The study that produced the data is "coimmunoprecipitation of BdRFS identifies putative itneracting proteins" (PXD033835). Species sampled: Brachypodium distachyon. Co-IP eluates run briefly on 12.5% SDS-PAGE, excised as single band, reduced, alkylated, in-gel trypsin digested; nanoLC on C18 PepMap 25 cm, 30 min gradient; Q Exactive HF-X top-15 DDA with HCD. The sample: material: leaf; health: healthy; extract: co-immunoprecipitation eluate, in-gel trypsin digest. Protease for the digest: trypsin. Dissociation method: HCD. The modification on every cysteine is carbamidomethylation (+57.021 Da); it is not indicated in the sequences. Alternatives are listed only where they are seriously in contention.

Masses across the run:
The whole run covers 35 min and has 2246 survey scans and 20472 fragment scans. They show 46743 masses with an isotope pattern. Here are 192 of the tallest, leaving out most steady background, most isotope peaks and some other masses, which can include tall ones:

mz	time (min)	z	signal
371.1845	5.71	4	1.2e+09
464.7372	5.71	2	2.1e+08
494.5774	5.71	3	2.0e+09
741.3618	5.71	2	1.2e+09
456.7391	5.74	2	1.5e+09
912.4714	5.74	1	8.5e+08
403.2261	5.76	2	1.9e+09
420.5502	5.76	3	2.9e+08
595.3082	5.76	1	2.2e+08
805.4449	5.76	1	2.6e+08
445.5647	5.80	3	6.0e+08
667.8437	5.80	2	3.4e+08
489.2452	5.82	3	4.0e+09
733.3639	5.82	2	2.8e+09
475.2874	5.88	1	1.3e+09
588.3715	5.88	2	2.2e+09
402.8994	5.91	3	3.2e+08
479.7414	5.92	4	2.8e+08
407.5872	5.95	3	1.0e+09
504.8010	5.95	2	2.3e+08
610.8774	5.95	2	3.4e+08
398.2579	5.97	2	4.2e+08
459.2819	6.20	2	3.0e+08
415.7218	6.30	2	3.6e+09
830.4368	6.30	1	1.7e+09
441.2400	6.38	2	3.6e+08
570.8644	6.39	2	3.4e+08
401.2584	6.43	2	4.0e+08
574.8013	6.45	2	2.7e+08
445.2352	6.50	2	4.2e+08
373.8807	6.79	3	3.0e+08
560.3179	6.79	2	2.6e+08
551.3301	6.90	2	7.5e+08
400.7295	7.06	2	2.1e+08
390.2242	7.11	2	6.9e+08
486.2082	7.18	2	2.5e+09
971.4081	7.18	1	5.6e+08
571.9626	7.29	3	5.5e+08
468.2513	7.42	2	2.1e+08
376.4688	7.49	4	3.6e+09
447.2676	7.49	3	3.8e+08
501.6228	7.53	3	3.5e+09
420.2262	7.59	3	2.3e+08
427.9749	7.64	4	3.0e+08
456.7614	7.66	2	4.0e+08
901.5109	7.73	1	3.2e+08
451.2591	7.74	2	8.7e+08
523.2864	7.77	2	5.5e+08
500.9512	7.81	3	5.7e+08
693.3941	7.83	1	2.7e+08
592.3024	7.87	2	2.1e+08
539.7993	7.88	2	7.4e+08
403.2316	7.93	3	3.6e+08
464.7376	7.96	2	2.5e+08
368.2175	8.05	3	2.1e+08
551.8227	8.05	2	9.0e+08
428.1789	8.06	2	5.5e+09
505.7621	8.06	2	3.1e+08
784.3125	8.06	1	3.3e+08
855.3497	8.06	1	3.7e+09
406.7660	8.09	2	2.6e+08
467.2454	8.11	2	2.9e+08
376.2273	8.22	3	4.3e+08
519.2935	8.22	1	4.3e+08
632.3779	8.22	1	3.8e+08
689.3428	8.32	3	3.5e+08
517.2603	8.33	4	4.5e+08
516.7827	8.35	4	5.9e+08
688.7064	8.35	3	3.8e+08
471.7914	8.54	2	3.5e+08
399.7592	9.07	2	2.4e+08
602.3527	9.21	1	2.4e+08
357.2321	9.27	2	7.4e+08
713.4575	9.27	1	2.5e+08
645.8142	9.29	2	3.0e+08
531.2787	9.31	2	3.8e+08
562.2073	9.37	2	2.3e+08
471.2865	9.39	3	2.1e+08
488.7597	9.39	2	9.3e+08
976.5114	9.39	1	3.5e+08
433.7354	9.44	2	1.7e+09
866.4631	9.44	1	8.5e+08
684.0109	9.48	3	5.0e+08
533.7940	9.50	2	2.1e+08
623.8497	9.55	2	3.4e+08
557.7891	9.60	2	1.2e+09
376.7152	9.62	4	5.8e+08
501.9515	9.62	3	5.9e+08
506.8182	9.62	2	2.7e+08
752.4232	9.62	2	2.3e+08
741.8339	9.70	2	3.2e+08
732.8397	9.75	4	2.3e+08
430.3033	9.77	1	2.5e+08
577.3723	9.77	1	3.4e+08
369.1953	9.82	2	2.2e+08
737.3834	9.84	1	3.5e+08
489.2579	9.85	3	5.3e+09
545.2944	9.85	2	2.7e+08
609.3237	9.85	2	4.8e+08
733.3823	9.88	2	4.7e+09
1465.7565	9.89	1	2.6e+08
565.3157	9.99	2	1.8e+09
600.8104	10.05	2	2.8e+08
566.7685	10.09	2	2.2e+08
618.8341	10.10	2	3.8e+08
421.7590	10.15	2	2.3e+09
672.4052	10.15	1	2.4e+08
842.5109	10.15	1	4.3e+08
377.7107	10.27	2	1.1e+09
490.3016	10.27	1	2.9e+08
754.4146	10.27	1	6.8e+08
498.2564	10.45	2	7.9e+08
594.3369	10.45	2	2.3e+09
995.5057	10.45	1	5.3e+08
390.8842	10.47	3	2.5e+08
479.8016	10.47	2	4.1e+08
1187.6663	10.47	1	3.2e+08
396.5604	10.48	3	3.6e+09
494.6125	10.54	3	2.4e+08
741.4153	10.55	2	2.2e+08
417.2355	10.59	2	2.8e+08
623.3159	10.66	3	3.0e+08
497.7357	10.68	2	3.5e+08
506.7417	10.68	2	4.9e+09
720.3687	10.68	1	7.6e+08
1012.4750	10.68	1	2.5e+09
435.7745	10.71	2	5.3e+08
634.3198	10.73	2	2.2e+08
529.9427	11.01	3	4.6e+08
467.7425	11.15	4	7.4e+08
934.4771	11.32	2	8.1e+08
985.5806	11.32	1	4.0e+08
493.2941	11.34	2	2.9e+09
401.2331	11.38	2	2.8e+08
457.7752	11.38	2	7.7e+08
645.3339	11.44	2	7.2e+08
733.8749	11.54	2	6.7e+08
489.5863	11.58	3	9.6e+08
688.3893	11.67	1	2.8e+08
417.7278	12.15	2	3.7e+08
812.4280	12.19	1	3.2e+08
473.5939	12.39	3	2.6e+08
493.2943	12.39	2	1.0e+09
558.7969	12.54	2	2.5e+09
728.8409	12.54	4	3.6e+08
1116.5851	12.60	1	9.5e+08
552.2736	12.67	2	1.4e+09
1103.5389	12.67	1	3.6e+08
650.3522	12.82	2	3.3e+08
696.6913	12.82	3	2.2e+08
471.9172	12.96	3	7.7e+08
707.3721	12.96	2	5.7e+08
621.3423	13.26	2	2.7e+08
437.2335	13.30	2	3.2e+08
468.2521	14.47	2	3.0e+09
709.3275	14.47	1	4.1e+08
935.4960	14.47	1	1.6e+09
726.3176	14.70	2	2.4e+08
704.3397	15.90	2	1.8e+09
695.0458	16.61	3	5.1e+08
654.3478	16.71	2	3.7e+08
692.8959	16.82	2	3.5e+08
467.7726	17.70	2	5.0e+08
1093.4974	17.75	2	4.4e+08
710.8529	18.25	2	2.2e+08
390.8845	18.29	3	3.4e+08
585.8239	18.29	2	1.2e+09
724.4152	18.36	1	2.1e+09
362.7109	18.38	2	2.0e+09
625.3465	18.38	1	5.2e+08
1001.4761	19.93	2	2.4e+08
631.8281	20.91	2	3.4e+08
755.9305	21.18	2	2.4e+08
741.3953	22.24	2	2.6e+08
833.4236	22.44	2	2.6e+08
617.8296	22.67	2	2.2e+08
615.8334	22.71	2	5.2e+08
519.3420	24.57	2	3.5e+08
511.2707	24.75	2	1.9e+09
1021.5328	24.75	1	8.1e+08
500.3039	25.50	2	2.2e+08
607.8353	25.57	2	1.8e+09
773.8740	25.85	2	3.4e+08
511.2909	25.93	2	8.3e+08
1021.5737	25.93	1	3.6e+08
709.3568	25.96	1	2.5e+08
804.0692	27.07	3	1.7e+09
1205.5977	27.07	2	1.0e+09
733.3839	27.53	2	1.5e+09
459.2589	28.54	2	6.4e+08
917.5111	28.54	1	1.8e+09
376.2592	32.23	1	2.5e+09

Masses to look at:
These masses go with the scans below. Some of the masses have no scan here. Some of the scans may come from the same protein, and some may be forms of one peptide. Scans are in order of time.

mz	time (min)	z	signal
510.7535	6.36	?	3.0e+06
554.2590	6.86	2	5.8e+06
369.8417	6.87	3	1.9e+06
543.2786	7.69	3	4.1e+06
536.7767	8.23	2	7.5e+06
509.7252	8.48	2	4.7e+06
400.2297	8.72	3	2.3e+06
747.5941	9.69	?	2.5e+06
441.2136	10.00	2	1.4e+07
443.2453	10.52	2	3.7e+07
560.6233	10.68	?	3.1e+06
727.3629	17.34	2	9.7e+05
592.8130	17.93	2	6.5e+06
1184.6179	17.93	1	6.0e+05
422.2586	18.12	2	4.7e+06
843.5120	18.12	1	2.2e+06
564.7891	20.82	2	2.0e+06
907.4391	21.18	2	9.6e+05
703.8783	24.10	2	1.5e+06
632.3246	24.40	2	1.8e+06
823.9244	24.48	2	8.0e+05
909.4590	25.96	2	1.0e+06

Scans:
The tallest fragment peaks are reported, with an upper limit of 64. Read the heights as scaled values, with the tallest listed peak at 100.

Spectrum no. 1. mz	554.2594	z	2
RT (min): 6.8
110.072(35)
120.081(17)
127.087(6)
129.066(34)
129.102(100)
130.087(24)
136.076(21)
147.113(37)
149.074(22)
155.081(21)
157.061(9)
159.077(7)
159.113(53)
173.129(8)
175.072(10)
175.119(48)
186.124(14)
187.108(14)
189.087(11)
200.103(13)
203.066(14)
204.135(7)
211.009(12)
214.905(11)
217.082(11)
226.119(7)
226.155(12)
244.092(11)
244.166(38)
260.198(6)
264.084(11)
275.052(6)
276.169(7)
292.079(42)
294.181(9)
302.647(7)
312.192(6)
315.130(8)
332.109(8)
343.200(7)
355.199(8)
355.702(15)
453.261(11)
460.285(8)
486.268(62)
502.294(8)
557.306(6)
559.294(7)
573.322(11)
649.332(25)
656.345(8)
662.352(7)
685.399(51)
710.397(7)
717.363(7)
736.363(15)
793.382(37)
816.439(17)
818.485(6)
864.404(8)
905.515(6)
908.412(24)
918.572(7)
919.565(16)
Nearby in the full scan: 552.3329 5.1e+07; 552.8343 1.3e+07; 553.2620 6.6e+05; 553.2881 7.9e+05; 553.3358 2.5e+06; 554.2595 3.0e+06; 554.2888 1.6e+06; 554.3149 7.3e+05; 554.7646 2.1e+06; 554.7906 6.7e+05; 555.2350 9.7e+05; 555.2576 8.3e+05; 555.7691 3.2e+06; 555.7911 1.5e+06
Putative peptide: AGADGSYPVDR
Confidence: 0.99
From: 2Fe-2S ferredoxin-type domain-containing protein (LOC100844664, I1HGN0)
Matched peaks:
110.072(35) <none>
120.081(17) <none>
127.087(6) <none>
129.066(34) <b2>
129.102(100) <none>
130.087(24) <none>
136.076(21) <Imm-Y>
147.113(37) <none>
149.074(22) <none>
155.081(21) <none>
157.061(9) <none>
159.077(7) <none>
159.113(53) <none>
173.129(8) <none>
175.072(10) <none>
175.119(48) <y1>
186.124(14) <none>
187.108(14) <none>
189.087(11) <none>
200.103(13) <b3>
203.066(14) <none>
204.135(7) <none>
211.009(12) <none>
214.905(11) <none>
217.082(11) <none>
226.119(7) <none>
226.155(12) <none>
244.092(11) <internal GAD>
244.166(38) <none>
260.198(6) <none>
264.084(11) <none>
275.052(6) <none>
276.169(7) <none>
292.079(42) <none>
294.181(9) <none>
302.647(7) <none>
312.192(6) <none>
315.130(8) <b4>
332.109(8) <none>
343.200(7) <none>
355.199(8) <none>
355.702(15) <none>
453.261(11) <none>
460.285(8) <none>
486.268(62) <y4>
502.294(8) <none>
557.306(6) <none>
559.294(7) <none>
573.322(11) <none>
649.332(25) <y5>
656.345(8) <none>
662.352(7) <none>
685.399(51) <none>
710.397(7) <none>
717.363(7) <none>
736.363(15) <y6>
793.382(37) <y7>
816.439(17) <none>
818.485(6) <none>
864.404(8) <none>
905.515(6) <none>
908.412(24) <y8>
918.572(7) <none>
919.565(16) <none>

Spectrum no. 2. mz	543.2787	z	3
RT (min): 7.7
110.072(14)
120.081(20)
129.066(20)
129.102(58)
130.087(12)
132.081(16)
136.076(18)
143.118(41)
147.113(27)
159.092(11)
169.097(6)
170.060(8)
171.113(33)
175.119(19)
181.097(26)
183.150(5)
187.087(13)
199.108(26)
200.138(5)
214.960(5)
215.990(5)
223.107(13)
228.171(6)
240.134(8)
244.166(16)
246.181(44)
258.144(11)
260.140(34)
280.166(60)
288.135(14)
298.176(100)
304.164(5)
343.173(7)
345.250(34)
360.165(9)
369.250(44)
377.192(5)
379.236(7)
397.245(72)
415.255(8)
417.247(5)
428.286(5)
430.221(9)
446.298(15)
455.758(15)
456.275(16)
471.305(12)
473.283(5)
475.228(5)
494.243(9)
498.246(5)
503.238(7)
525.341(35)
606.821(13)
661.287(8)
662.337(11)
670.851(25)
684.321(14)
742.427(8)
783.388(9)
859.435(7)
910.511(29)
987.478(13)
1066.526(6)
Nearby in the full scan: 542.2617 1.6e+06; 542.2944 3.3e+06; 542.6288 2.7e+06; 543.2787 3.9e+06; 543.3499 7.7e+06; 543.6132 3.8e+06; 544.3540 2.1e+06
Putative peptide: TWQGRPENIEAAQK
Confidence: 0.80
Runners-up: other, 0.20
From: Fructose-bisphosphate aldolase (LOC100834905, I1HBE9), if the peptide is right
Matched peaks:
110.072(14) <none>
120.081(20) <none>
129.066(20) <none>
129.102(58) <y1-H2O>
130.087(12) <y1-NH3>
132.081(16) <none>
136.076(18) <none>
143.118(41) <none>
147.113(27) <y1>
159.092(11) <Imm-W>
169.097(6) <none>
170.060(8) <none>
171.113(33) <none>
175.119(19) <none>
181.097(26) <none>
183.150(5) <none>
187.087(13) <none>
199.108(26) <none>
200.138(5) <none>
214.960(5) <none>
215.990(5) <none>
223.107(13) <none>
228.171(6) <none>
240.134(8) <none>
244.166(16) <none>
246.181(44) <none>
258.144(11) <y2-NH3>
260.140(34) <a2>
280.166(60) <none>
288.135(14) <b2>
298.176(100) <none>
304.164(5) <none>
343.173(7) <none>
345.250(34) <none>
360.165(9) <none>
369.250(44) <none>
377.192(5) <none>
379.236(7) <none>
397.245(72) <none>
415.255(8) <none>
417.247(5) <y4>
428.286(5) <none>
430.221(9) <none>
446.298(15) <none>
455.758(15) <none>
456.275(16) <none>
471.305(12) <none>
473.283(5) <none>
475.228(5) <none>
494.243(9) <none>
498.246(5) <none>
503.238(7) <none>
525.341(35) <none>
606.821(13) <y11^2+>
661.287(8) <none>
662.337(11) <y12-NH3^2+>
670.851(25) <y12^2+>
684.321(14) <none>
742.427(8) <none>
783.388(9) <none>
859.435(7) <none>
910.511(29) <none>
987.478(13) <none>
1066.526(6) <none>

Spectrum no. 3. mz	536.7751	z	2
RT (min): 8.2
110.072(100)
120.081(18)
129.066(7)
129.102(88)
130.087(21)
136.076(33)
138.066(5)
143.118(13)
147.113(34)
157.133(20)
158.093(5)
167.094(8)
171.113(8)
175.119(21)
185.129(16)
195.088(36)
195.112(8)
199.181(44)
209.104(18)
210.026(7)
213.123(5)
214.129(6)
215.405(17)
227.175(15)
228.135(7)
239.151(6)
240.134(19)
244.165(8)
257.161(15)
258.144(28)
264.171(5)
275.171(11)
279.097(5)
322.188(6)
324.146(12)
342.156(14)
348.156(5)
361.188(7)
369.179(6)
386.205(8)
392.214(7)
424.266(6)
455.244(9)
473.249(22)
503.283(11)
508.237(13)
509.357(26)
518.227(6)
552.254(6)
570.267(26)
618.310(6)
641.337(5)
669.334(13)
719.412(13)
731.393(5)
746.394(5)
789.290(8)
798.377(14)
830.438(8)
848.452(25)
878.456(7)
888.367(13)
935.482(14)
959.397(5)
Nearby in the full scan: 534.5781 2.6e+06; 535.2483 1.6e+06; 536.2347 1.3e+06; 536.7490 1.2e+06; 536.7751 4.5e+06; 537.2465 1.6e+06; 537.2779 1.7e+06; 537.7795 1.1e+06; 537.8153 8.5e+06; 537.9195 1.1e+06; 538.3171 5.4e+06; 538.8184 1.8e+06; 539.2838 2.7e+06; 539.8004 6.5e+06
Putative peptide: HGFIDVEQK
Confidence: 0.99
From: Serine aminopeptidase S33 domain-containing protein (LOC100836589, A0A0Q3HK85)
Matched peaks:
110.072(100) <Imm-H>
120.081(18) <Imm-F>
129.066(7) <none>
129.102(88) <y1-H2O>
130.087(21) <y1-NH3>
136.076(33) <none>
138.066(5) <none>
143.118(13) <none>
147.113(34) <y1>
157.133(20) <none>
158.093(5) <none>
167.094(8) <a2>
171.113(8) <none>
175.119(21) <none>
185.129(16) <none>
195.088(36) <b2>
195.112(8) <none>
199.181(44) <none>
209.104(18) <none>
210.026(7) <none>
213.123(5) <none>
214.129(6) <none>
215.405(17) <none>
227.175(15) <none>
228.135(7) <none>
239.151(6) <none>
240.134(19) <none>
244.165(8) <none>
257.161(15) <y2-H2O>
258.144(28) <y2-NH3>
264.171(5) <none>
275.171(11) <y2>
279.097(5) <none>
322.188(6) <none>
324.146(12) <b3-H2O>
342.156(14) <b3>
348.156(5) <none>
361.188(7) <none>
369.179(6) <none>
386.205(8) <y3-H2O>
392.214(7) <none>
424.266(6) <none>
455.244(9) <b4>
473.249(22) <none>
503.283(11) <y4>
508.237(13) <none>
509.357(26) <none>
518.227(6) <none>
552.254(6) <b5-H2O>
570.267(26) <b5>
618.310(6) <y5>
641.337(5) <a6>
669.334(13) <b6>
719.412(13) <none>
731.393(5) <y6>
746.394(5) <none>
789.290(8) <none>
798.377(14) <b7>
830.438(8) <none>
848.452(25) <none>
878.456(7) <y7>
888.367(13) <none>
935.482(14) <y8>
959.397(5) <none>

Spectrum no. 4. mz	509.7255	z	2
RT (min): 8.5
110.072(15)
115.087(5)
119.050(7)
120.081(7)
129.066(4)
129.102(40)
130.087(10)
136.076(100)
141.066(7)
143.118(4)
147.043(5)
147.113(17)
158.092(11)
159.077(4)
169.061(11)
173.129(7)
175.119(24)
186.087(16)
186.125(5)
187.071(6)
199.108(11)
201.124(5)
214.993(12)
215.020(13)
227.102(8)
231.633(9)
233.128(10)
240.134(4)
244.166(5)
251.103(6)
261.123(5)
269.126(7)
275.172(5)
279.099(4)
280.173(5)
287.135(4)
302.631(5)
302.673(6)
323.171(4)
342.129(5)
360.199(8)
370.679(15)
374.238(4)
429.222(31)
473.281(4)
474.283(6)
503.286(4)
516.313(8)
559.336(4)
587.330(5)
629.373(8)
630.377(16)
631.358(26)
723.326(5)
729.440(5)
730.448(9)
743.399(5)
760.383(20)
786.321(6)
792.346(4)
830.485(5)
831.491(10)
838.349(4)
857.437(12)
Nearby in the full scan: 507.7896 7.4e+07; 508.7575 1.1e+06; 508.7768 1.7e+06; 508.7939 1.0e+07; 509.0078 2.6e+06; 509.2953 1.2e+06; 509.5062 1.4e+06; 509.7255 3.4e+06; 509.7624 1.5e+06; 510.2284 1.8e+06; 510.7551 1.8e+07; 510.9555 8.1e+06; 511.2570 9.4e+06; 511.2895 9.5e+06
Putative peptide: unassigned

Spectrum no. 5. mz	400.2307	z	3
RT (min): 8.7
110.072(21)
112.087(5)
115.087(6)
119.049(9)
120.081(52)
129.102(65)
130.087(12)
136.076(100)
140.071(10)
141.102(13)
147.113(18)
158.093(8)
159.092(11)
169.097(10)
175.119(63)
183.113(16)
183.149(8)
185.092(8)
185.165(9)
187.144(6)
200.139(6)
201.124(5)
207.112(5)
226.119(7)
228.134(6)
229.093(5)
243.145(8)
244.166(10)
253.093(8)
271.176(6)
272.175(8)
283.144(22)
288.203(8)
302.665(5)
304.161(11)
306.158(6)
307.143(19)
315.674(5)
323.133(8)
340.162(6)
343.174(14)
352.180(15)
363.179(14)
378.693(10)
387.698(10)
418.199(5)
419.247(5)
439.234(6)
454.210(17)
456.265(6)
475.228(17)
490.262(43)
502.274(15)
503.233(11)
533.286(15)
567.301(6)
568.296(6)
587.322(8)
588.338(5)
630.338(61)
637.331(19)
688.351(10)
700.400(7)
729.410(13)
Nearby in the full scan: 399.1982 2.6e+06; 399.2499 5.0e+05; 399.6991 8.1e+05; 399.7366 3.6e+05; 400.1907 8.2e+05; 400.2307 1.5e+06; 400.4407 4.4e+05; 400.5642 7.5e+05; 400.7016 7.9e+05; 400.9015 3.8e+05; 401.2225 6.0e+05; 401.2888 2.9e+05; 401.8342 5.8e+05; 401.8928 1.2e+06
Putative peptide: INNKVPGLGMR
Confidence: 0.99
From: Glucose-6-phosphate 1-dehydrogenase (LOC100832069, I1H4M6)
Matched peaks:
110.072(21) <none>
112.087(5) <Imm-R-NH3>
115.087(6) <none>
119.049(9) <none>
120.081(52) <none>
129.102(65) <none>
130.087(12) <none>
136.076(100) <none>
140.071(10) <none>
141.102(13) <none>
147.113(18) <none>
158.093(8) <y1-NH3>
159.092(11) <none>
169.097(10) <none>
175.119(63) <y1>
183.113(16) <none>
183.149(8) <none>
185.092(8) <none>
185.165(9) <none>
187.144(6) <none>
200.139(6) <a2>
201.124(5) <none>
207.112(5) <none>
226.119(7) <none>
228.134(6) <b2>
229.093(5) <none>
243.145(8) <none>
244.166(10) <none>
253.093(8) <none>
271.176(6) <none>
272.175(8) <none>
283.144(22) <none>
288.203(8) <none>
302.665(5) <none>
304.161(11) <none>
306.158(6) <y2>
307.143(19) <none>
315.674(5) <y6^2+>
323.133(8) <none>
340.162(6) <none>
343.174(14) <none>
352.180(15) <none>
363.179(14) <y3>
378.693(10) <none>
387.698(10) <none>
418.199(5) <none>
419.247(5) <none>
439.234(6) <none>
454.210(17) <none>
456.265(6) <none>
475.228(17) <none>
490.262(43) <none>
502.274(15) <none>
503.233(11) <none>
533.286(15) <y5>
567.301(6) <none>
568.296(6) <none>
587.322(8) <none>
588.338(5) <none>
630.338(61) <y6>
637.331(19) <none>
688.351(10) <none>
700.400(7) <none>
729.410(13) <y7>

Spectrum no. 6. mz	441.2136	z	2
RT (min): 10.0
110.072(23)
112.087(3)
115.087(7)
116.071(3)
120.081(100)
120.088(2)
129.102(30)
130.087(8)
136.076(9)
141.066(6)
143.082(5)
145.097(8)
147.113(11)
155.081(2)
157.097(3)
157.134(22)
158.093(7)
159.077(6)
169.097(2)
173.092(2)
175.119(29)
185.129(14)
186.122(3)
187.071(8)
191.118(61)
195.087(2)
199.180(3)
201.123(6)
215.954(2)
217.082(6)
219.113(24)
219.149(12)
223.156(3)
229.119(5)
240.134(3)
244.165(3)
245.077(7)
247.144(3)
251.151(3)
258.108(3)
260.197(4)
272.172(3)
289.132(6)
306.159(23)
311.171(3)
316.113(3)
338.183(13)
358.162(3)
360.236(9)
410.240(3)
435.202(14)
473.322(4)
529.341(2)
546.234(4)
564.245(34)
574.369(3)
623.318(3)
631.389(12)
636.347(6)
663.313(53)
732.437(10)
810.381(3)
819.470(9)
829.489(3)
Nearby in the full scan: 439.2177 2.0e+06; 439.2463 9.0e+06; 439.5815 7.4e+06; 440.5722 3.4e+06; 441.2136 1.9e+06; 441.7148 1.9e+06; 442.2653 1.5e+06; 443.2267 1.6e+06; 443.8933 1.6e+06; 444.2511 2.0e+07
Putative peptide: AFVEEMR
Confidence: 0.99
From: heme oxygenase (biliverdin-producing) (LOC100841507, I1GXJ3)
Matched peaks:
110.072(23) <none>
112.087(3) <Imm-R-NH3>
115.087(7) <none>
116.071(3) <none>
120.081(100) <Imm-F>
120.088(2) <none>
129.102(30) <none>
130.087(8) <none>
136.076(9) <none>
141.066(6) <none>
143.082(5) <none>
145.097(8) <none>
147.113(11) <none>
155.081(2) <none>
157.097(3) <none>
157.134(22) <none>
158.093(7) <y1-NH3>
159.077(6) <none>
169.097(2) <none>
173.092(2) <none>
175.119(29) <y1>
185.129(14) <none>
186.122(3) <none>
187.071(8) <none>
191.118(61) <a2>
195.087(2) <none>
199.180(3) <none>
201.123(6) <internal VE-CO>
215.954(2) <none>
217.082(6) <none>
219.113(24) <b2>
219.149(12) <internal FV-CO>
223.156(3) <none>
229.119(5) <internal VE>
240.134(3) <none>
244.165(3) <none>
245.077(7) <none>
247.144(3) <internal FV>
251.151(3) <none>
258.108(3) <none>
260.197(4) <none>
272.172(3) <none>
289.132(6) <y2-NH3>
306.159(23) <y2>
311.171(3) <none>
316.113(3) <none>
338.183(13) <none>
358.162(3) <internal VEE>
360.236(9) <none>
410.240(3) <none>
435.202(14) <y3>
473.322(4) <none>
529.341(2) <none>
546.234(4) <y4-H2O>
564.245(34) <y4>
574.369(3) <none>
623.318(3) <none>
631.389(12) <none>
636.347(6) <none>
663.313(53) <y5>
732.437(10) <none>
810.381(3) <y6>
819.470(9) <none>
829.489(3) <none>

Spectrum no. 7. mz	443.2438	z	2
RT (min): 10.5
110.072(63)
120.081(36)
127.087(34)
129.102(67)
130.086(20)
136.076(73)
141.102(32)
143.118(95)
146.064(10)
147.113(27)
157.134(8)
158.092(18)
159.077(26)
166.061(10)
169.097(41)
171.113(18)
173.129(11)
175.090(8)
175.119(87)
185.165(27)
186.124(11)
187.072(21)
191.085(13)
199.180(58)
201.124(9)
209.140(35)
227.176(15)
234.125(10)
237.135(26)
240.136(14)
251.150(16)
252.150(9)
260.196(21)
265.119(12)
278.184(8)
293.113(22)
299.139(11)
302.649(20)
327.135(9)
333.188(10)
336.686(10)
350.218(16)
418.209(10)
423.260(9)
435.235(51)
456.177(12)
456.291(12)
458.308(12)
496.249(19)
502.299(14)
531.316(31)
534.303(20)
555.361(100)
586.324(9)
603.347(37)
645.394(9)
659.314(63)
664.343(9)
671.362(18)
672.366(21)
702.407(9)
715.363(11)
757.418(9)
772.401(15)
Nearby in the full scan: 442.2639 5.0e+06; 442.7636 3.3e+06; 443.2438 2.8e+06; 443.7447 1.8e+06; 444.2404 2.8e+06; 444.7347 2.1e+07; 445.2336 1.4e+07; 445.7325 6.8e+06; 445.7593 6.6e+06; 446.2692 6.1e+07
Putative peptide: unidentified

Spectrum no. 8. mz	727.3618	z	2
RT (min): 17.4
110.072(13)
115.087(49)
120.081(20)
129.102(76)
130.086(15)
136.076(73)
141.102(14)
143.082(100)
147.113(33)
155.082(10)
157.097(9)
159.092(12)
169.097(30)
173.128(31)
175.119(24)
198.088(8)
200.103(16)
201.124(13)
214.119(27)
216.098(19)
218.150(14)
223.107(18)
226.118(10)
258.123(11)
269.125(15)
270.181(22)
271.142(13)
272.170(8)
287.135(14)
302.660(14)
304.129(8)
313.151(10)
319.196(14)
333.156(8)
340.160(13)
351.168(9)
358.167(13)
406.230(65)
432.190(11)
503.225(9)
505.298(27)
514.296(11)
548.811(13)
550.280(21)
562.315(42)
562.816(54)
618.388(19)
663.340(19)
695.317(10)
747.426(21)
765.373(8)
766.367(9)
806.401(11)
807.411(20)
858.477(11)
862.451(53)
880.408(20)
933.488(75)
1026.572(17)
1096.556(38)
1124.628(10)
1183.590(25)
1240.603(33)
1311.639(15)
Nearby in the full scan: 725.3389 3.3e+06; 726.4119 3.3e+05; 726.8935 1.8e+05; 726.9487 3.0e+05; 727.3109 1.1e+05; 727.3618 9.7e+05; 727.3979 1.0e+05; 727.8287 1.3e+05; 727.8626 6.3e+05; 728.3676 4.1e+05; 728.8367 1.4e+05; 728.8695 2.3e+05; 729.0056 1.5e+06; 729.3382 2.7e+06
Putative peptide: AAAGSYADELVSTAK
Confidence: 0.99
From: Fructose-bisphosphate aldolase (LOC100834905, I1HBE9)
Matched peaks:
110.072(13) <none>
115.087(49) <a2>
120.081(20) <none>
129.102(76) <y1-H2O>
130.086(15) <y1-NH3>
136.076(73) <Imm-Y>
141.102(14) <none>
143.082(100) <b2>
147.113(33) <y1>
155.082(10) <none>
157.097(9) <none>
159.092(12) <none>
169.097(30) <none>
173.128(31) <none>
175.119(24) <none>
198.088(8) <internal AGS-H2O>
200.103(16) <internal AAG>
201.124(13) <y2-NH3>
214.119(27) <b3>
216.098(19) <internal AGS>
218.150(14) <y2>
223.107(18) <none>
226.118(10) <none>
258.123(11) <none>
269.125(15) <none>
270.181(22) <none>
271.142(13) <b4>
272.170(8) <none>
287.135(14) <internal AAGS>
302.660(14) <none>
304.129(8) <none>
313.151(10) <none>
319.196(14) <y3>
333.156(8) <none>
340.160(13) <b5-H2O>
351.168(9) <none>
358.167(13) <b5>
406.230(65) <y4>
432.190(11) <none>
503.225(9) <b6-H2O>
505.298(27) <y5>
514.296(11) <none>
548.811(13) <none>
550.280(21) <none>
562.315(42) <none>
562.816(54) <none>
618.388(19) <y6>
663.340(19) <none>
695.317(10) <none>
747.426(21) <y7>
765.373(8) <none>
766.367(9) <none>
806.401(11) <none>
807.411(20) <none>
858.477(11) <none>
862.451(53) <y8>
880.408(20) <none>
933.488(75) <y9>
1026.572(17) <none>
1096.556(38) <y10>
1124.628(10) <none>
1183.590(25) <y11>
1240.603(33) <y12>
1311.639(15) <y13>

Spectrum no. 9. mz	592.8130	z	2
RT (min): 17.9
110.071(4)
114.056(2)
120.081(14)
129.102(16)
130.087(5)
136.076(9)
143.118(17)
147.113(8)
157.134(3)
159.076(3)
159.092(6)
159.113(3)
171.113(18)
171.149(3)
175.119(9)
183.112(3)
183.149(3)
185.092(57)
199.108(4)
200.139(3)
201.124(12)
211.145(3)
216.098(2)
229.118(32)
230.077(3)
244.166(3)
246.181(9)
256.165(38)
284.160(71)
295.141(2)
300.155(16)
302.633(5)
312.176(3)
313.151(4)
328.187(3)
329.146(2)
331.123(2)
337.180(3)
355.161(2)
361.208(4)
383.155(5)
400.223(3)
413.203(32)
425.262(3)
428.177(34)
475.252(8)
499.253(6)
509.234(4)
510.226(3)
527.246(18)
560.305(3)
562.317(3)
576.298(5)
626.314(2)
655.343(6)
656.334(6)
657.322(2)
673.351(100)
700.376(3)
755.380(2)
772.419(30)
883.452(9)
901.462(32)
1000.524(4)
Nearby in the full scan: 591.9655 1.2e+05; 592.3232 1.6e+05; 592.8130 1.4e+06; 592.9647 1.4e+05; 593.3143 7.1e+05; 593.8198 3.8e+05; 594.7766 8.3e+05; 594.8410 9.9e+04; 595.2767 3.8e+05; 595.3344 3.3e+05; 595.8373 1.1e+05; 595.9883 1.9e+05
Putative peptide: [Acetyl]-AAVEVPTNDVK
Confidence: 0.99
From: Small ribosomal subunit protein uS7c (LOC100821763, I1ITW0)
Matched peaks:
110.071(4) <none>
114.056(2) <b1>
120.081(14) <none>
129.102(16) <y1-H2O>
130.087(5) <y1-NH3>
136.076(9) <none>
143.118(17) <internal AV-CO>
147.113(8) <y1>
157.134(3) <none>
159.076(3) <none>
159.092(6) <none>
159.113(3) <none>
171.113(18) <internal AV>
171.149(3) <none>
175.119(9) <none>
183.112(3) <none>
183.149(3) <none>
185.092(57) <b2>
199.108(4) <internal PT>
200.139(3) <none>
201.124(12) <internal VE-CO>
211.145(3) <none>
216.098(2) <internal TN>
229.118(32) <internal VE>
230.077(3) <internal ND>
244.166(3) <none>
246.181(9) <y2>
256.165(38) <a3>
284.160(71) <b3>
295.141(2) <internal PTN-H2O>
300.155(16) <internal AVE>
302.633(5) <none>
312.176(3) <none>
313.151(4) <internal PTN>
328.187(3) <internal VEV>
329.146(2) <internal NDV>
331.123(2) <internal TND>
337.180(3) <y6^2+>
355.161(2) <none>
361.208(4) <y3>
383.155(5) <none>
400.223(3) <none>
413.203(32) <b4>
425.262(3) <none>
428.177(34) <internal PTND>
475.252(8) <y4>
499.253(6) <none>
509.234(4) <none>
510.226(3) <none>
527.246(18) <internal PTNDV>
560.305(3) <none>
562.317(3) <none>
576.298(5) <y5>
626.314(2) <none>
655.343(6) <y6-H2O>
656.334(6) <none>
657.322(2) <none>
673.351(100) <y6>
700.376(3) <none>
755.380(2) <none>
772.419(30) <y7>
883.452(9) <y8-H2O>
901.462(32) <y8>
1000.524(4) <y9>

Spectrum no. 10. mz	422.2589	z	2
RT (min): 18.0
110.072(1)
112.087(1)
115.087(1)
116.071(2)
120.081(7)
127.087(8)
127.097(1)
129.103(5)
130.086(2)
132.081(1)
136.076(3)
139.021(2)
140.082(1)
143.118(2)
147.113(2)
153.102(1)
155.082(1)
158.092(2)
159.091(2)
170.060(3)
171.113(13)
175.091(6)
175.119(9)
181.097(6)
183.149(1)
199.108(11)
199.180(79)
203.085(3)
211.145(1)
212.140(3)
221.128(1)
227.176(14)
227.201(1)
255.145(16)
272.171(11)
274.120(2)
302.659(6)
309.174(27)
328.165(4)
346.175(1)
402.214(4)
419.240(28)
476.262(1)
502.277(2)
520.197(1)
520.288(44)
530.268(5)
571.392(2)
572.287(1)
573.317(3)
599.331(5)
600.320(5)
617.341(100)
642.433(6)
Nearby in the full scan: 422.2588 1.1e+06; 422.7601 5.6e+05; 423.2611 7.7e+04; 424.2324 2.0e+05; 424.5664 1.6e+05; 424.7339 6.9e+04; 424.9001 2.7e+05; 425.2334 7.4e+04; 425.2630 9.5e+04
Putative peptide: IIPTFPR
Confidence: 0.90
From: Large ribosomal subunit protein bL17c (LOC100843749, I1GLP7)
Matched peaks:
110.072(1) <none>
112.087(1) <Imm-R-NH3>
115.087(1) <none>
116.071(2) <none>
120.081(7) <Imm-F>
127.087(8) <none>
127.097(1) <none>
129.103(5) <none>
130.086(2) <none>
132.081(1) <none>
136.076(3) <none>
139.021(2) <none>
140.082(1) <none>
143.118(2) <none>
147.113(2) <none>
153.102(1) <none>
155.082(1) <none>
158.092(2) <y1-NH3>
159.091(2) <none>
170.060(3) <none>
171.113(13) <internal PT-CO>
175.091(6) <none>
175.119(9) <y1>
181.097(6) <internal PT-H2O>
183.149(1) <internal IP-CO>
199.108(11) <internal PT>
199.180(79) <a2>
203.085(3) <none>
211.145(1) <internal IP>
212.140(3) <none>
221.128(1) <none>
227.176(14) <b2>
227.201(1) <none>
255.145(16) <y2-NH3>
272.171(11) <y2>
274.120(2) <none>
302.659(6) <none>
309.174(27) <y5^2+>
328.165(4) <internal PTF-H2O>
346.175(1) <internal PTF>
402.214(4) <y3-NH3>
419.240(28) <y3>
476.262(1) <none>
502.277(2) <y4-H2O>
520.197(1) <none>
520.288(44) <y4>
530.268(5) <none>
571.392(2) <none>
572.287(1) <none>
573.317(3) <none>
599.331(5) <y5-H2O>
600.320(5) <none>
617.341(100) <y5>
642.433(6) <none>

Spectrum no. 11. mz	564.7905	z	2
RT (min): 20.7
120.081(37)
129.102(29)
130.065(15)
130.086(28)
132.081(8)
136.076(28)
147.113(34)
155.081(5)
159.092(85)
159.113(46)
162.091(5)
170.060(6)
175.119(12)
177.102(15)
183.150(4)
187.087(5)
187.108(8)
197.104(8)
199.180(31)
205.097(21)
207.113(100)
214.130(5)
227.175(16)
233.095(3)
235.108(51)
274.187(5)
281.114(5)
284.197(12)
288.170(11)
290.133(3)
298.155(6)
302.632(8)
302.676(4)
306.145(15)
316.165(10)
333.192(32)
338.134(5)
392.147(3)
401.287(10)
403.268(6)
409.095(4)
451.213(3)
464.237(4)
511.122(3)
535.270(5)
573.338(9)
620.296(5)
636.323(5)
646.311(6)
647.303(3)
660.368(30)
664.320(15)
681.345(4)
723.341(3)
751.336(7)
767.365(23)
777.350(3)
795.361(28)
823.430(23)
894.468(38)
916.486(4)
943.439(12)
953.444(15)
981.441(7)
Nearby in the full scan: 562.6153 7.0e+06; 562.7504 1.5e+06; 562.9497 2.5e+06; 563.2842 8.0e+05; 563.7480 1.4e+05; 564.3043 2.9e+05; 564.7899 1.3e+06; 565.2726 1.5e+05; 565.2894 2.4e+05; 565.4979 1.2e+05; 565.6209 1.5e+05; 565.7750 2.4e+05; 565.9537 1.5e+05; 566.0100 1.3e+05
Putative peptide: SFAYSGDLLR
Confidence: 0.99
From: heme oxygenase (biliverdin-producing) (LOC100841507, I1GXJ3)
Matched peaks:
120.081(37) <Imm-F>
129.102(29) <none>
130.065(15) <none>
130.086(28) <none>
132.081(8) <none>
136.076(28) <Imm-Y>
147.113(34) <none>
155.081(5) <none>
159.092(85) <none>
159.113(46) <none>
162.091(5) <none>
170.060(6) <none>
175.119(12) <y1>
177.102(15) <none>
183.150(4) <none>
187.087(5) <none>
187.108(8) <none>
197.104(8) <none>
199.180(31) <none>
205.097(21) <none>
207.113(100) <a2>
214.130(5) <none>
227.175(16) <none>
233.095(3) <none>
235.108(51) <b2>
274.187(5) <none>
281.114(5) <none>
284.197(12) <none>
288.170(11) <none>
290.133(3) <none>
298.155(6) <none>
302.632(8) <none>
302.676(4) <none>
306.145(15) <b3>
316.165(10) <none>
333.192(32) <none>
338.134(5) <none>
392.147(3) <none>
401.287(10) <y3>
403.268(6) <none>
409.095(4) <none>
451.213(3) <none>
464.237(4) <none>
511.122(3) <none>
535.270(5) <none>
573.338(9) <y5>
620.296(5) <none>
636.323(5) <none>
646.311(6) <none>
647.303(3) <none>
660.368(30) <y6>
664.320(15) <none>
681.345(4) <none>
723.341(3) <none>
751.336(7) <none>
767.365(23) <none>
777.350(3) <none>
795.361(28) <none>
823.430(23) <y7>
894.468(38) <y8>
916.486(4) <none>
943.439(12) <none>
953.444(15) <none>
981.441(7) <none>

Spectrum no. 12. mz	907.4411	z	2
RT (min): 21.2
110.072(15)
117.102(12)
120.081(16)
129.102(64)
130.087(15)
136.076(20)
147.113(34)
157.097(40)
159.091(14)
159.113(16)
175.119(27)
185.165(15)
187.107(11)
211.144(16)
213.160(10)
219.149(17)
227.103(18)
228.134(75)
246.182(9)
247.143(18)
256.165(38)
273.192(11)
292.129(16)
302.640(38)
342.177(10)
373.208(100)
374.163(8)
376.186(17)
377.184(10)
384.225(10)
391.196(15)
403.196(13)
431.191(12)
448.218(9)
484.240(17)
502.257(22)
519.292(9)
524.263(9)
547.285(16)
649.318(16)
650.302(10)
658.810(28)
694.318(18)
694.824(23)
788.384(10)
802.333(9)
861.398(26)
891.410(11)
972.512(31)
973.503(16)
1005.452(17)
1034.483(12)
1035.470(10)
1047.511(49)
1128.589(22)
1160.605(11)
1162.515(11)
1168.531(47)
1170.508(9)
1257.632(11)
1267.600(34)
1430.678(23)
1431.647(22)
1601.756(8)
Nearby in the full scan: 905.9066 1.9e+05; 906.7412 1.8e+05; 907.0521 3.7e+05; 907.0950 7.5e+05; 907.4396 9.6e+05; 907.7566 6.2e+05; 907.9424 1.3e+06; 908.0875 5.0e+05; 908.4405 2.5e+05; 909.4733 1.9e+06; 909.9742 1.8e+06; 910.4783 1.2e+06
Putative peptide: GVVQYVYNNQFQ[Deamidated]PEK
Confidence: 0.99
From: thioredoxin-dependent peroxiredoxin (LOC100838766, A0A0Q3H912)
Matched peaks:
110.072(15) <none>
117.102(12) <none>
120.081(16) <Imm-F>
129.102(64) <a2>
130.087(15) <y1-NH3>
136.076(20) <Imm-Y>
147.113(34) <y1>
157.097(40) <b2>
159.091(14) <none>
159.113(16) <none>
175.119(27) <none>
185.165(15) <none>
187.107(11) <none>
211.144(16) <none>
213.160(10) <none>
219.149(17) <none>
227.103(18) <internal Q[Deamidated]P>
228.134(75) <internal VQ>
246.182(9) <none>
247.143(18) <none>
256.165(38) <b3>
273.192(11) <none>
292.129(16) <internal QY>
302.640(38) <none>
342.177(10) <none>
373.208(100) <y3>
374.163(8) <none>
376.186(17) <none>
377.184(10) <internal VYN>
384.225(10) <b4>
391.196(15) <internal VQY>
403.196(13) <none>
431.191(12) <none>
448.218(9) <none>
484.240(17) <y4-H2O>
502.257(22) <y4>
519.292(9) <a5>
524.263(9) <none>
547.285(16) <b5>
649.318(16) <y5>
650.302(10) <none>
658.810(28) <none>
694.318(18) <none>
694.824(23) <none>
788.384(10) <none>
802.333(9) <none>
861.398(26) <none>
891.410(11) <y7>
972.512(31) <none>
973.503(16) <none>
1005.452(17) <y8>
1034.483(12) <none>
1035.470(10) <none>
1047.511(49) <none>
1128.589(22) <none>
1160.605(11) <none>
1162.515(11) <none>
1168.531(47) <y9>
1170.508(9) <none>
1257.632(11) <none>
1267.600(34) <y10>
1430.678(23) <y11>
1431.647(22) <none>
1601.756(8) <none>

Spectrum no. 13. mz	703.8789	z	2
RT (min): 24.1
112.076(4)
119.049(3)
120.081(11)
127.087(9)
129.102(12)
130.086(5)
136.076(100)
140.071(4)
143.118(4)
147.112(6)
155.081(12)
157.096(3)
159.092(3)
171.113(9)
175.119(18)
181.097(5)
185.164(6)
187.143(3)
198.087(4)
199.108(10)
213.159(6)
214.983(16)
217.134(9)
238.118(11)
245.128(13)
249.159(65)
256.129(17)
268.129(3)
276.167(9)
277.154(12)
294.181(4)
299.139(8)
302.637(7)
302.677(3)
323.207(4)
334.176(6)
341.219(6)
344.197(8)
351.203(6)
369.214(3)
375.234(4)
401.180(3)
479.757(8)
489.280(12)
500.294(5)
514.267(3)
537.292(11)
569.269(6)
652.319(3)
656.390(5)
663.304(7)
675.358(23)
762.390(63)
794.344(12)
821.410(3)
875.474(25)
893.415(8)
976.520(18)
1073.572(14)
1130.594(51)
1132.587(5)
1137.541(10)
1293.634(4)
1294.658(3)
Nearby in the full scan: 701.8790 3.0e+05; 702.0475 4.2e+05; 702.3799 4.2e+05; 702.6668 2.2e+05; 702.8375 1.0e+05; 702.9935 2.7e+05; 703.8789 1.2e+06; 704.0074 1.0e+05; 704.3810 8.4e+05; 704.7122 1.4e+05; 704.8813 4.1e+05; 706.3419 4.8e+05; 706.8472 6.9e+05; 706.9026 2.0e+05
Putative peptide: LYGPTLSWNVTR
Confidence: 0.99
From: glutathione transferase (LOC100831129, I1HRW7)
Matched peaks:
112.076(4) <none>
119.049(3) <none>
120.081(11) <none>
127.087(9) <internal GP-CO>
129.102(12) <none>
130.086(5) <none>
136.076(100) <Imm-Y>
140.071(4) <none>
143.118(4) <none>
147.112(6) <none>
155.081(12) <internal GP>
157.096(3) <none>
159.092(3) <Imm-W>
171.113(9) <internal PT-CO>
175.119(18) <y1>
181.097(5) <internal PT-H2O>
185.164(6) <none>
187.143(3) <none>
198.087(4) <none>
199.108(10) <internal PT>
213.159(6) <none>
214.983(16) <none>
217.134(9) <none>
238.118(11) <internal GPT-H2O>
245.128(13) <none>
249.159(65) <a2>
256.129(17) <internal GPT>
268.129(3) <none>
276.167(9) <y2>
277.154(12) <b2>
294.181(4) <none>
299.139(8) <none>
302.637(7) <none>
302.677(3) <none>
323.207(4) <none>
334.176(6) <b3>
341.219(6) <none>
344.197(8) <none>
351.203(6) <none>
369.214(3) <internal GPTL>
375.234(4) <y3>
401.180(3) <none>
479.757(8) <y8-H2O^2+>
489.280(12) <y4>
500.294(5) <none>
514.267(3) <b5-H2O>
537.292(11) <y9^2+>
569.269(6) <none>
652.319(3) <none>
656.390(5) <none>
663.304(7) <none>
675.358(23) <y5>
762.390(63) <y6>
794.344(12) <none>
821.410(3) <none>
875.474(25) <y7>
893.415(8) <none>
976.520(18) <y8>
1073.572(14) <y9>
1130.594(51) <y10>
1132.587(5) <none>
1137.541(10) <none>
1293.634(4) <none>
1294.658(3) <none>

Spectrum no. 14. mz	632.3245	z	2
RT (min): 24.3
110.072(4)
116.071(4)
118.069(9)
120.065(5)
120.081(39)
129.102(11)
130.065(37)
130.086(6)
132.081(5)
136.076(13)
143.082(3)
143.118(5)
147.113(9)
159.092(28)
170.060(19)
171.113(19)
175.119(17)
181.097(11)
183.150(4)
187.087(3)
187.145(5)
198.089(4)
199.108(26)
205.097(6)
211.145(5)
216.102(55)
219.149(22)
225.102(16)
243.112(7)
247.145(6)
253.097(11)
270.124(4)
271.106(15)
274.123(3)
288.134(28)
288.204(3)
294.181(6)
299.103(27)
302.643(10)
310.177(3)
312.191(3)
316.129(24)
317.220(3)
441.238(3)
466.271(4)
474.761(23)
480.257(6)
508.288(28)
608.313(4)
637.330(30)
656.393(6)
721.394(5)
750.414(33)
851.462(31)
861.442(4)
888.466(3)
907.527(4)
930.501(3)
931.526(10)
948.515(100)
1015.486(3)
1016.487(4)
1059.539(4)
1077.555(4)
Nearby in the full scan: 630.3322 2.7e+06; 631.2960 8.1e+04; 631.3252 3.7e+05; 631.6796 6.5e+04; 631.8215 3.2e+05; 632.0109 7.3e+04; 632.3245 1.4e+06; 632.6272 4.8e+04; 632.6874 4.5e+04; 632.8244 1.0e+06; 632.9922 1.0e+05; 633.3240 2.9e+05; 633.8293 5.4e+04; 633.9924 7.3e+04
Putative peptide: WEPTIEGYLR
Confidence: 0.99
From: heme oxygenase (biliverdin-producing) (LOC100841507, I1GXJ3)
Matched peaks:
110.072(4) <none>
116.071(4) <none>
118.069(9) <none>
120.065(5) <none>
120.081(39) <none>
129.102(11) <none>
130.065(37) <none>
130.086(6) <none>
132.081(5) <none>
136.076(13) <Imm-Y>
143.082(3) <none>
143.118(5) <none>
147.113(9) <none>
159.092(28) <Imm-W>
170.060(19) <none>
171.113(19) <internal PT-CO>
175.119(17) <y1>
181.097(11) <internal PT-H2O>
183.150(4) <none>
187.087(3) <none>
187.145(5) <none>
198.089(4) <none>
199.108(26) <internal PT>
205.097(6) <none>
211.145(5) <none>
216.102(55) <none>
219.149(22) <none>
225.102(16) <none>
243.112(7) <none>
247.145(6) <none>
253.097(11) <none>
270.124(4) <none>
271.106(15) <none>
274.123(3) <none>
288.134(28) <a2>
288.204(3) <y2>
294.181(6) <internal PTI-H2O>
299.103(27) <none>
302.643(10) <none>
310.177(3) <none>
312.191(3) <internal PTI>
316.129(24) <b2>
317.220(3) <none>
441.238(3) <internal EPTI>
466.271(4) <none>
474.761(23) <y8^2+>
480.257(6) <none>
508.288(28) <y4>
608.313(4) <none>
637.330(30) <y5>
656.393(6) <none>
721.394(5) <none>
750.414(33) <y6>
851.462(31) <y7>
861.442(4) <none>
888.466(3) <none>
907.527(4) <none>
930.501(3) <y8-H2O>
931.526(10) <none>
948.515(100) <y8>
1015.486(3) <none>
1016.487(4) <none>
1059.539(4) <y9-H2O>
1077.555(4) <y9>

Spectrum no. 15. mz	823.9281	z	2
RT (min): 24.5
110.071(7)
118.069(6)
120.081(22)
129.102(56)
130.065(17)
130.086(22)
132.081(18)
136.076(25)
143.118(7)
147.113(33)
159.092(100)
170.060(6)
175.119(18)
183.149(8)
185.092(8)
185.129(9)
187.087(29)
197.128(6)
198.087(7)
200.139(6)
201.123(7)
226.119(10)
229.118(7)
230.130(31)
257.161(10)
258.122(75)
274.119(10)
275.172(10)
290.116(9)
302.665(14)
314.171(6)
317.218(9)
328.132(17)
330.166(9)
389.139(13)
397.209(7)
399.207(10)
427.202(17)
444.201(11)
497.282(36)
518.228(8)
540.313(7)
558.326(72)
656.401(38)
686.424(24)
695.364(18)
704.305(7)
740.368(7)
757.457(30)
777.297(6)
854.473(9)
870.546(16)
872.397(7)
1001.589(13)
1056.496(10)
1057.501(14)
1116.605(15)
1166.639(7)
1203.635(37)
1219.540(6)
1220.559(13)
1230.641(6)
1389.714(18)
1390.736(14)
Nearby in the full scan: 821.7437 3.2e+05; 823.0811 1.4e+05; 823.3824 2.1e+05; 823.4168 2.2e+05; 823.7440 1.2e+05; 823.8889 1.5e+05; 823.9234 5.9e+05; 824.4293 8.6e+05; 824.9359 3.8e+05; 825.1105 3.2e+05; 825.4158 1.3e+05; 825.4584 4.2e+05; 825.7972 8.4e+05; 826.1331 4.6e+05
Putative peptide: AWWSDMLAKPSVQK
Confidence: 0.99
From: glutathione transferase (LOC100831129, I1HRW7)
Matched peaks:
110.071(7) <none>
118.069(6) <none>
120.081(22) <none>
129.102(56) <y1-H2O>
130.065(17) <none>
130.086(22) <y1-NH3>
132.081(18) <none>
136.076(25) <none>
143.118(7) <none>
147.113(33) <y1>
159.092(100) <Imm-W>
170.060(6) <none>
175.119(18) <none>
183.149(8) <none>
185.092(8) <internal PS>
185.129(9) <internal LA>
187.087(29) <none>
197.128(6) <none>
198.087(7) <none>
200.139(6) <internal AK>
201.123(7) <none>
226.119(10) <none>
229.118(7) <none>
230.130(31) <a2>
257.161(10) <y2-H2O>
258.122(75) <b2>
274.119(10) <internal WS>
275.172(10) <y2>
290.116(9) <none>
302.665(14) <none>
314.171(6) <none>
317.218(9) <none>
328.132(17) <none>
330.166(9) <none>
389.139(13) <none>
397.209(7) <none>
399.207(10) <none>
427.202(17) <none>
444.201(11) <b3>
497.282(36) <none>
518.228(8) <none>
540.313(7) <y5-H2O>
558.326(72) <y5>
656.401(38) <none>
686.424(24) <y6>
695.364(18) <y12^2+>
704.305(7) <none>
740.368(7) <none>
757.457(30) <y7>
777.297(6) <b6>
854.473(9) <none>
870.546(16) <y8>
872.397(7) <none>
1001.589(13) <y9>
1056.496(10) <none>
1057.501(14) <none>
1116.605(15) <y10>
1166.639(7) <none>
1203.635(37) <y11>
1219.540(6) <none>
1220.559(13) <none>
1230.641(6) <none>
1389.714(18) <y12>
1390.736(14) <none>

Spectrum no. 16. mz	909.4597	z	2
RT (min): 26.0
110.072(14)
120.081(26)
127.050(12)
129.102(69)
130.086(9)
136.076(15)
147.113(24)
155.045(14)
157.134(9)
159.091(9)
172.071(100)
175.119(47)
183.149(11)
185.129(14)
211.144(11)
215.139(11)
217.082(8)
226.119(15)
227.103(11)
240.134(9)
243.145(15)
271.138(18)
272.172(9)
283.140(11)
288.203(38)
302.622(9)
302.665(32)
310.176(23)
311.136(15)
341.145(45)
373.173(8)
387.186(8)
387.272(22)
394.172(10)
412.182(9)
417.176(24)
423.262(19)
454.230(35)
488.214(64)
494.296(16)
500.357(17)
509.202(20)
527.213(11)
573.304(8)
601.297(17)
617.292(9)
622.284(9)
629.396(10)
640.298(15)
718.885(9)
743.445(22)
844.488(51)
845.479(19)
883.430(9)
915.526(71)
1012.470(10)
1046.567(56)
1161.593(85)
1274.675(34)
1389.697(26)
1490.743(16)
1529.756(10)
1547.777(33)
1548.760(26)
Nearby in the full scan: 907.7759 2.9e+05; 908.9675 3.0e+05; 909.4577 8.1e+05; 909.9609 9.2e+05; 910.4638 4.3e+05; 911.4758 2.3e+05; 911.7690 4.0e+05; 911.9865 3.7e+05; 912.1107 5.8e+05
Putative peptide: GNVGTDLDMATNELVLR
Confidence: 0.99
From: Glucose-6-phosphate 1-dehydrogenase (LOC100832069, I1H4M6)
Matched peaks:
110.072(14) <none>
120.081(26) <none>
127.050(12) <none>
129.102(69) <none>
130.086(9) <none>
136.076(15) <none>
147.113(24) <none>
155.045(14) <b2-NH3>
157.134(9) <none>
159.091(9) <none>
172.071(100) <b2>
175.119(47) <y1>
183.149(11) <none>
185.129(14) <none>
211.144(11) <none>
215.139(11) <none>
217.082(8) <internal TD>
226.119(15) <none>
227.103(11) <none>
240.134(9) <none>
243.145(15) <a3>
271.138(18) <b3>
272.172(9) <none>
283.140(11) <none>
288.203(38) <y2>
302.622(9) <none>
302.665(32) <none>
310.176(23) <none>
311.136(15) <b4-NH3>
341.145(45) <none>
373.173(8) <internal VGTD>
387.186(8) <internal GTDL>
387.272(22) <y3>
394.172(10) <none>
412.182(9) <b5-NH3>
417.176(24) <none>
423.262(19) <none>
454.230(35) <none>
488.214(64) <none>
494.296(16) <none>
500.357(17) <y4>
509.202(20) <none>
527.213(11) <b6-NH3>
573.304(8) <none>
601.297(17) <none>
617.292(9) <none>
622.284(9) <none>
629.396(10) <y5>
640.298(15) <b7-NH3>
718.885(9) <none>
743.445(22) <y6>
844.488(51) <y7>
845.479(19) <none>
883.430(9) <none>
915.526(71) <y8>
1012.470(10) <none>
1046.567(56) <y9>
1161.593(85) <y10>
1274.675(34) <y11>
1389.697(26) <y12>
1490.743(16) <y13>
1529.756(10) <y14-H2O>
1547.777(33) <y14>
1548.760(26) <none>

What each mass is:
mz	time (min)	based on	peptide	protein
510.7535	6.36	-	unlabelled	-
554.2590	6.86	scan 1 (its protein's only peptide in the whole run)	AGADGSYPVDR	2Fe-2S ferredoxin-type domain-containing protein (I1HGN0) (rests on one peptide)
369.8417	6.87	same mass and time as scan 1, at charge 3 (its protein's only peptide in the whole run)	AGADGSYPVDR	2Fe-2S ferredoxin-type domain-containing protein (I1HGN0) (rests on one peptide)
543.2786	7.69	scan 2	TWQGRPENIEAAQK (uncertain)	Fructose-bisphosphate aldolase (I1HBE9), if the peptide is right
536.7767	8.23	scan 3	HGFIDVEQK	Serine aminopeptidase S33 domain-containing protein (A0A0Q3HK85)
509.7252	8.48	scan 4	unlabelled	-
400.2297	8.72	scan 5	INNKVPGLGMR	Glucose-6-phosphate 1-dehydrogenase (I1H4M6)
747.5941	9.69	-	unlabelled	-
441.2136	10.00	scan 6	AFVEEMR	heme oxygenase (biliverdin-producing) (I1GXJ3)
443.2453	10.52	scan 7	unlabelled	-
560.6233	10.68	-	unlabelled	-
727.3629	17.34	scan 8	AAAGSYADELVSTAK	Fructose-bisphosphate aldolase (I1HBE9)
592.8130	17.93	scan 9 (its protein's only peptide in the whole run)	[Acetyl]-AAVEVPTNDVK	Small ribosomal subunit protein uS7c (I1ITW0) (rests on one peptide)
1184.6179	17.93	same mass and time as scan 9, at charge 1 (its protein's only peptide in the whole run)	[Acetyl]-AAVEVPTNDVK	Small ribosomal subunit protein uS7c (I1ITW0) (rests on one peptide)
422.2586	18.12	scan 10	IIPTFPR	Large ribosomal subunit protein bL17c (I1GLP7)
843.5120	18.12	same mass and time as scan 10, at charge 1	IIPTFPR	Large ribosomal subunit protein bL17c (I1GLP7)
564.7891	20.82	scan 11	SFAYSGDLLR	heme oxygenase (biliverdin-producing) (I1GXJ3)
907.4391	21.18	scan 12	GVVQYVYNNQFQ[Deamidated]PEK	thioredoxin-dependent peroxiredoxin (A0A0Q3H912)
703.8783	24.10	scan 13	LYGPTLSWNVTR	glutathione transferase (I1HRW7)
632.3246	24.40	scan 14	WEPTIEGYLR	heme oxygenase (biliverdin-producing) (I1GXJ3)
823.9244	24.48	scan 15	AWWSDMLAKPSVQK	glutathione transferase (I1HRW7)
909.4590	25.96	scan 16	GNVGTDLDMATNELVLR	Glucose-6-phosphate 1-dehydrogenase (I1H4M6)

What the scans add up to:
- Scans 5 and 16: 2 peptides of Glucose-6-phosphate 1-dehydrogenase (LOC100832069, I1H4M6). These scans cover residues 436-452 and 463-473 of its 570 residues.
- Scans 6, 11 and 14: 3 peptides of heme oxygenase (biliverdin-producing) (LOC100841507, I1GXJ3). These scans cover residues 73-79, 106-115 and 266-275 of its 279 residues.
- Scans 13 and 15: 2 peptides of glutathione transferase (LOC100831129, I1HRW7). These scans cover residues 6-17 and 192-205 of its 214 residues.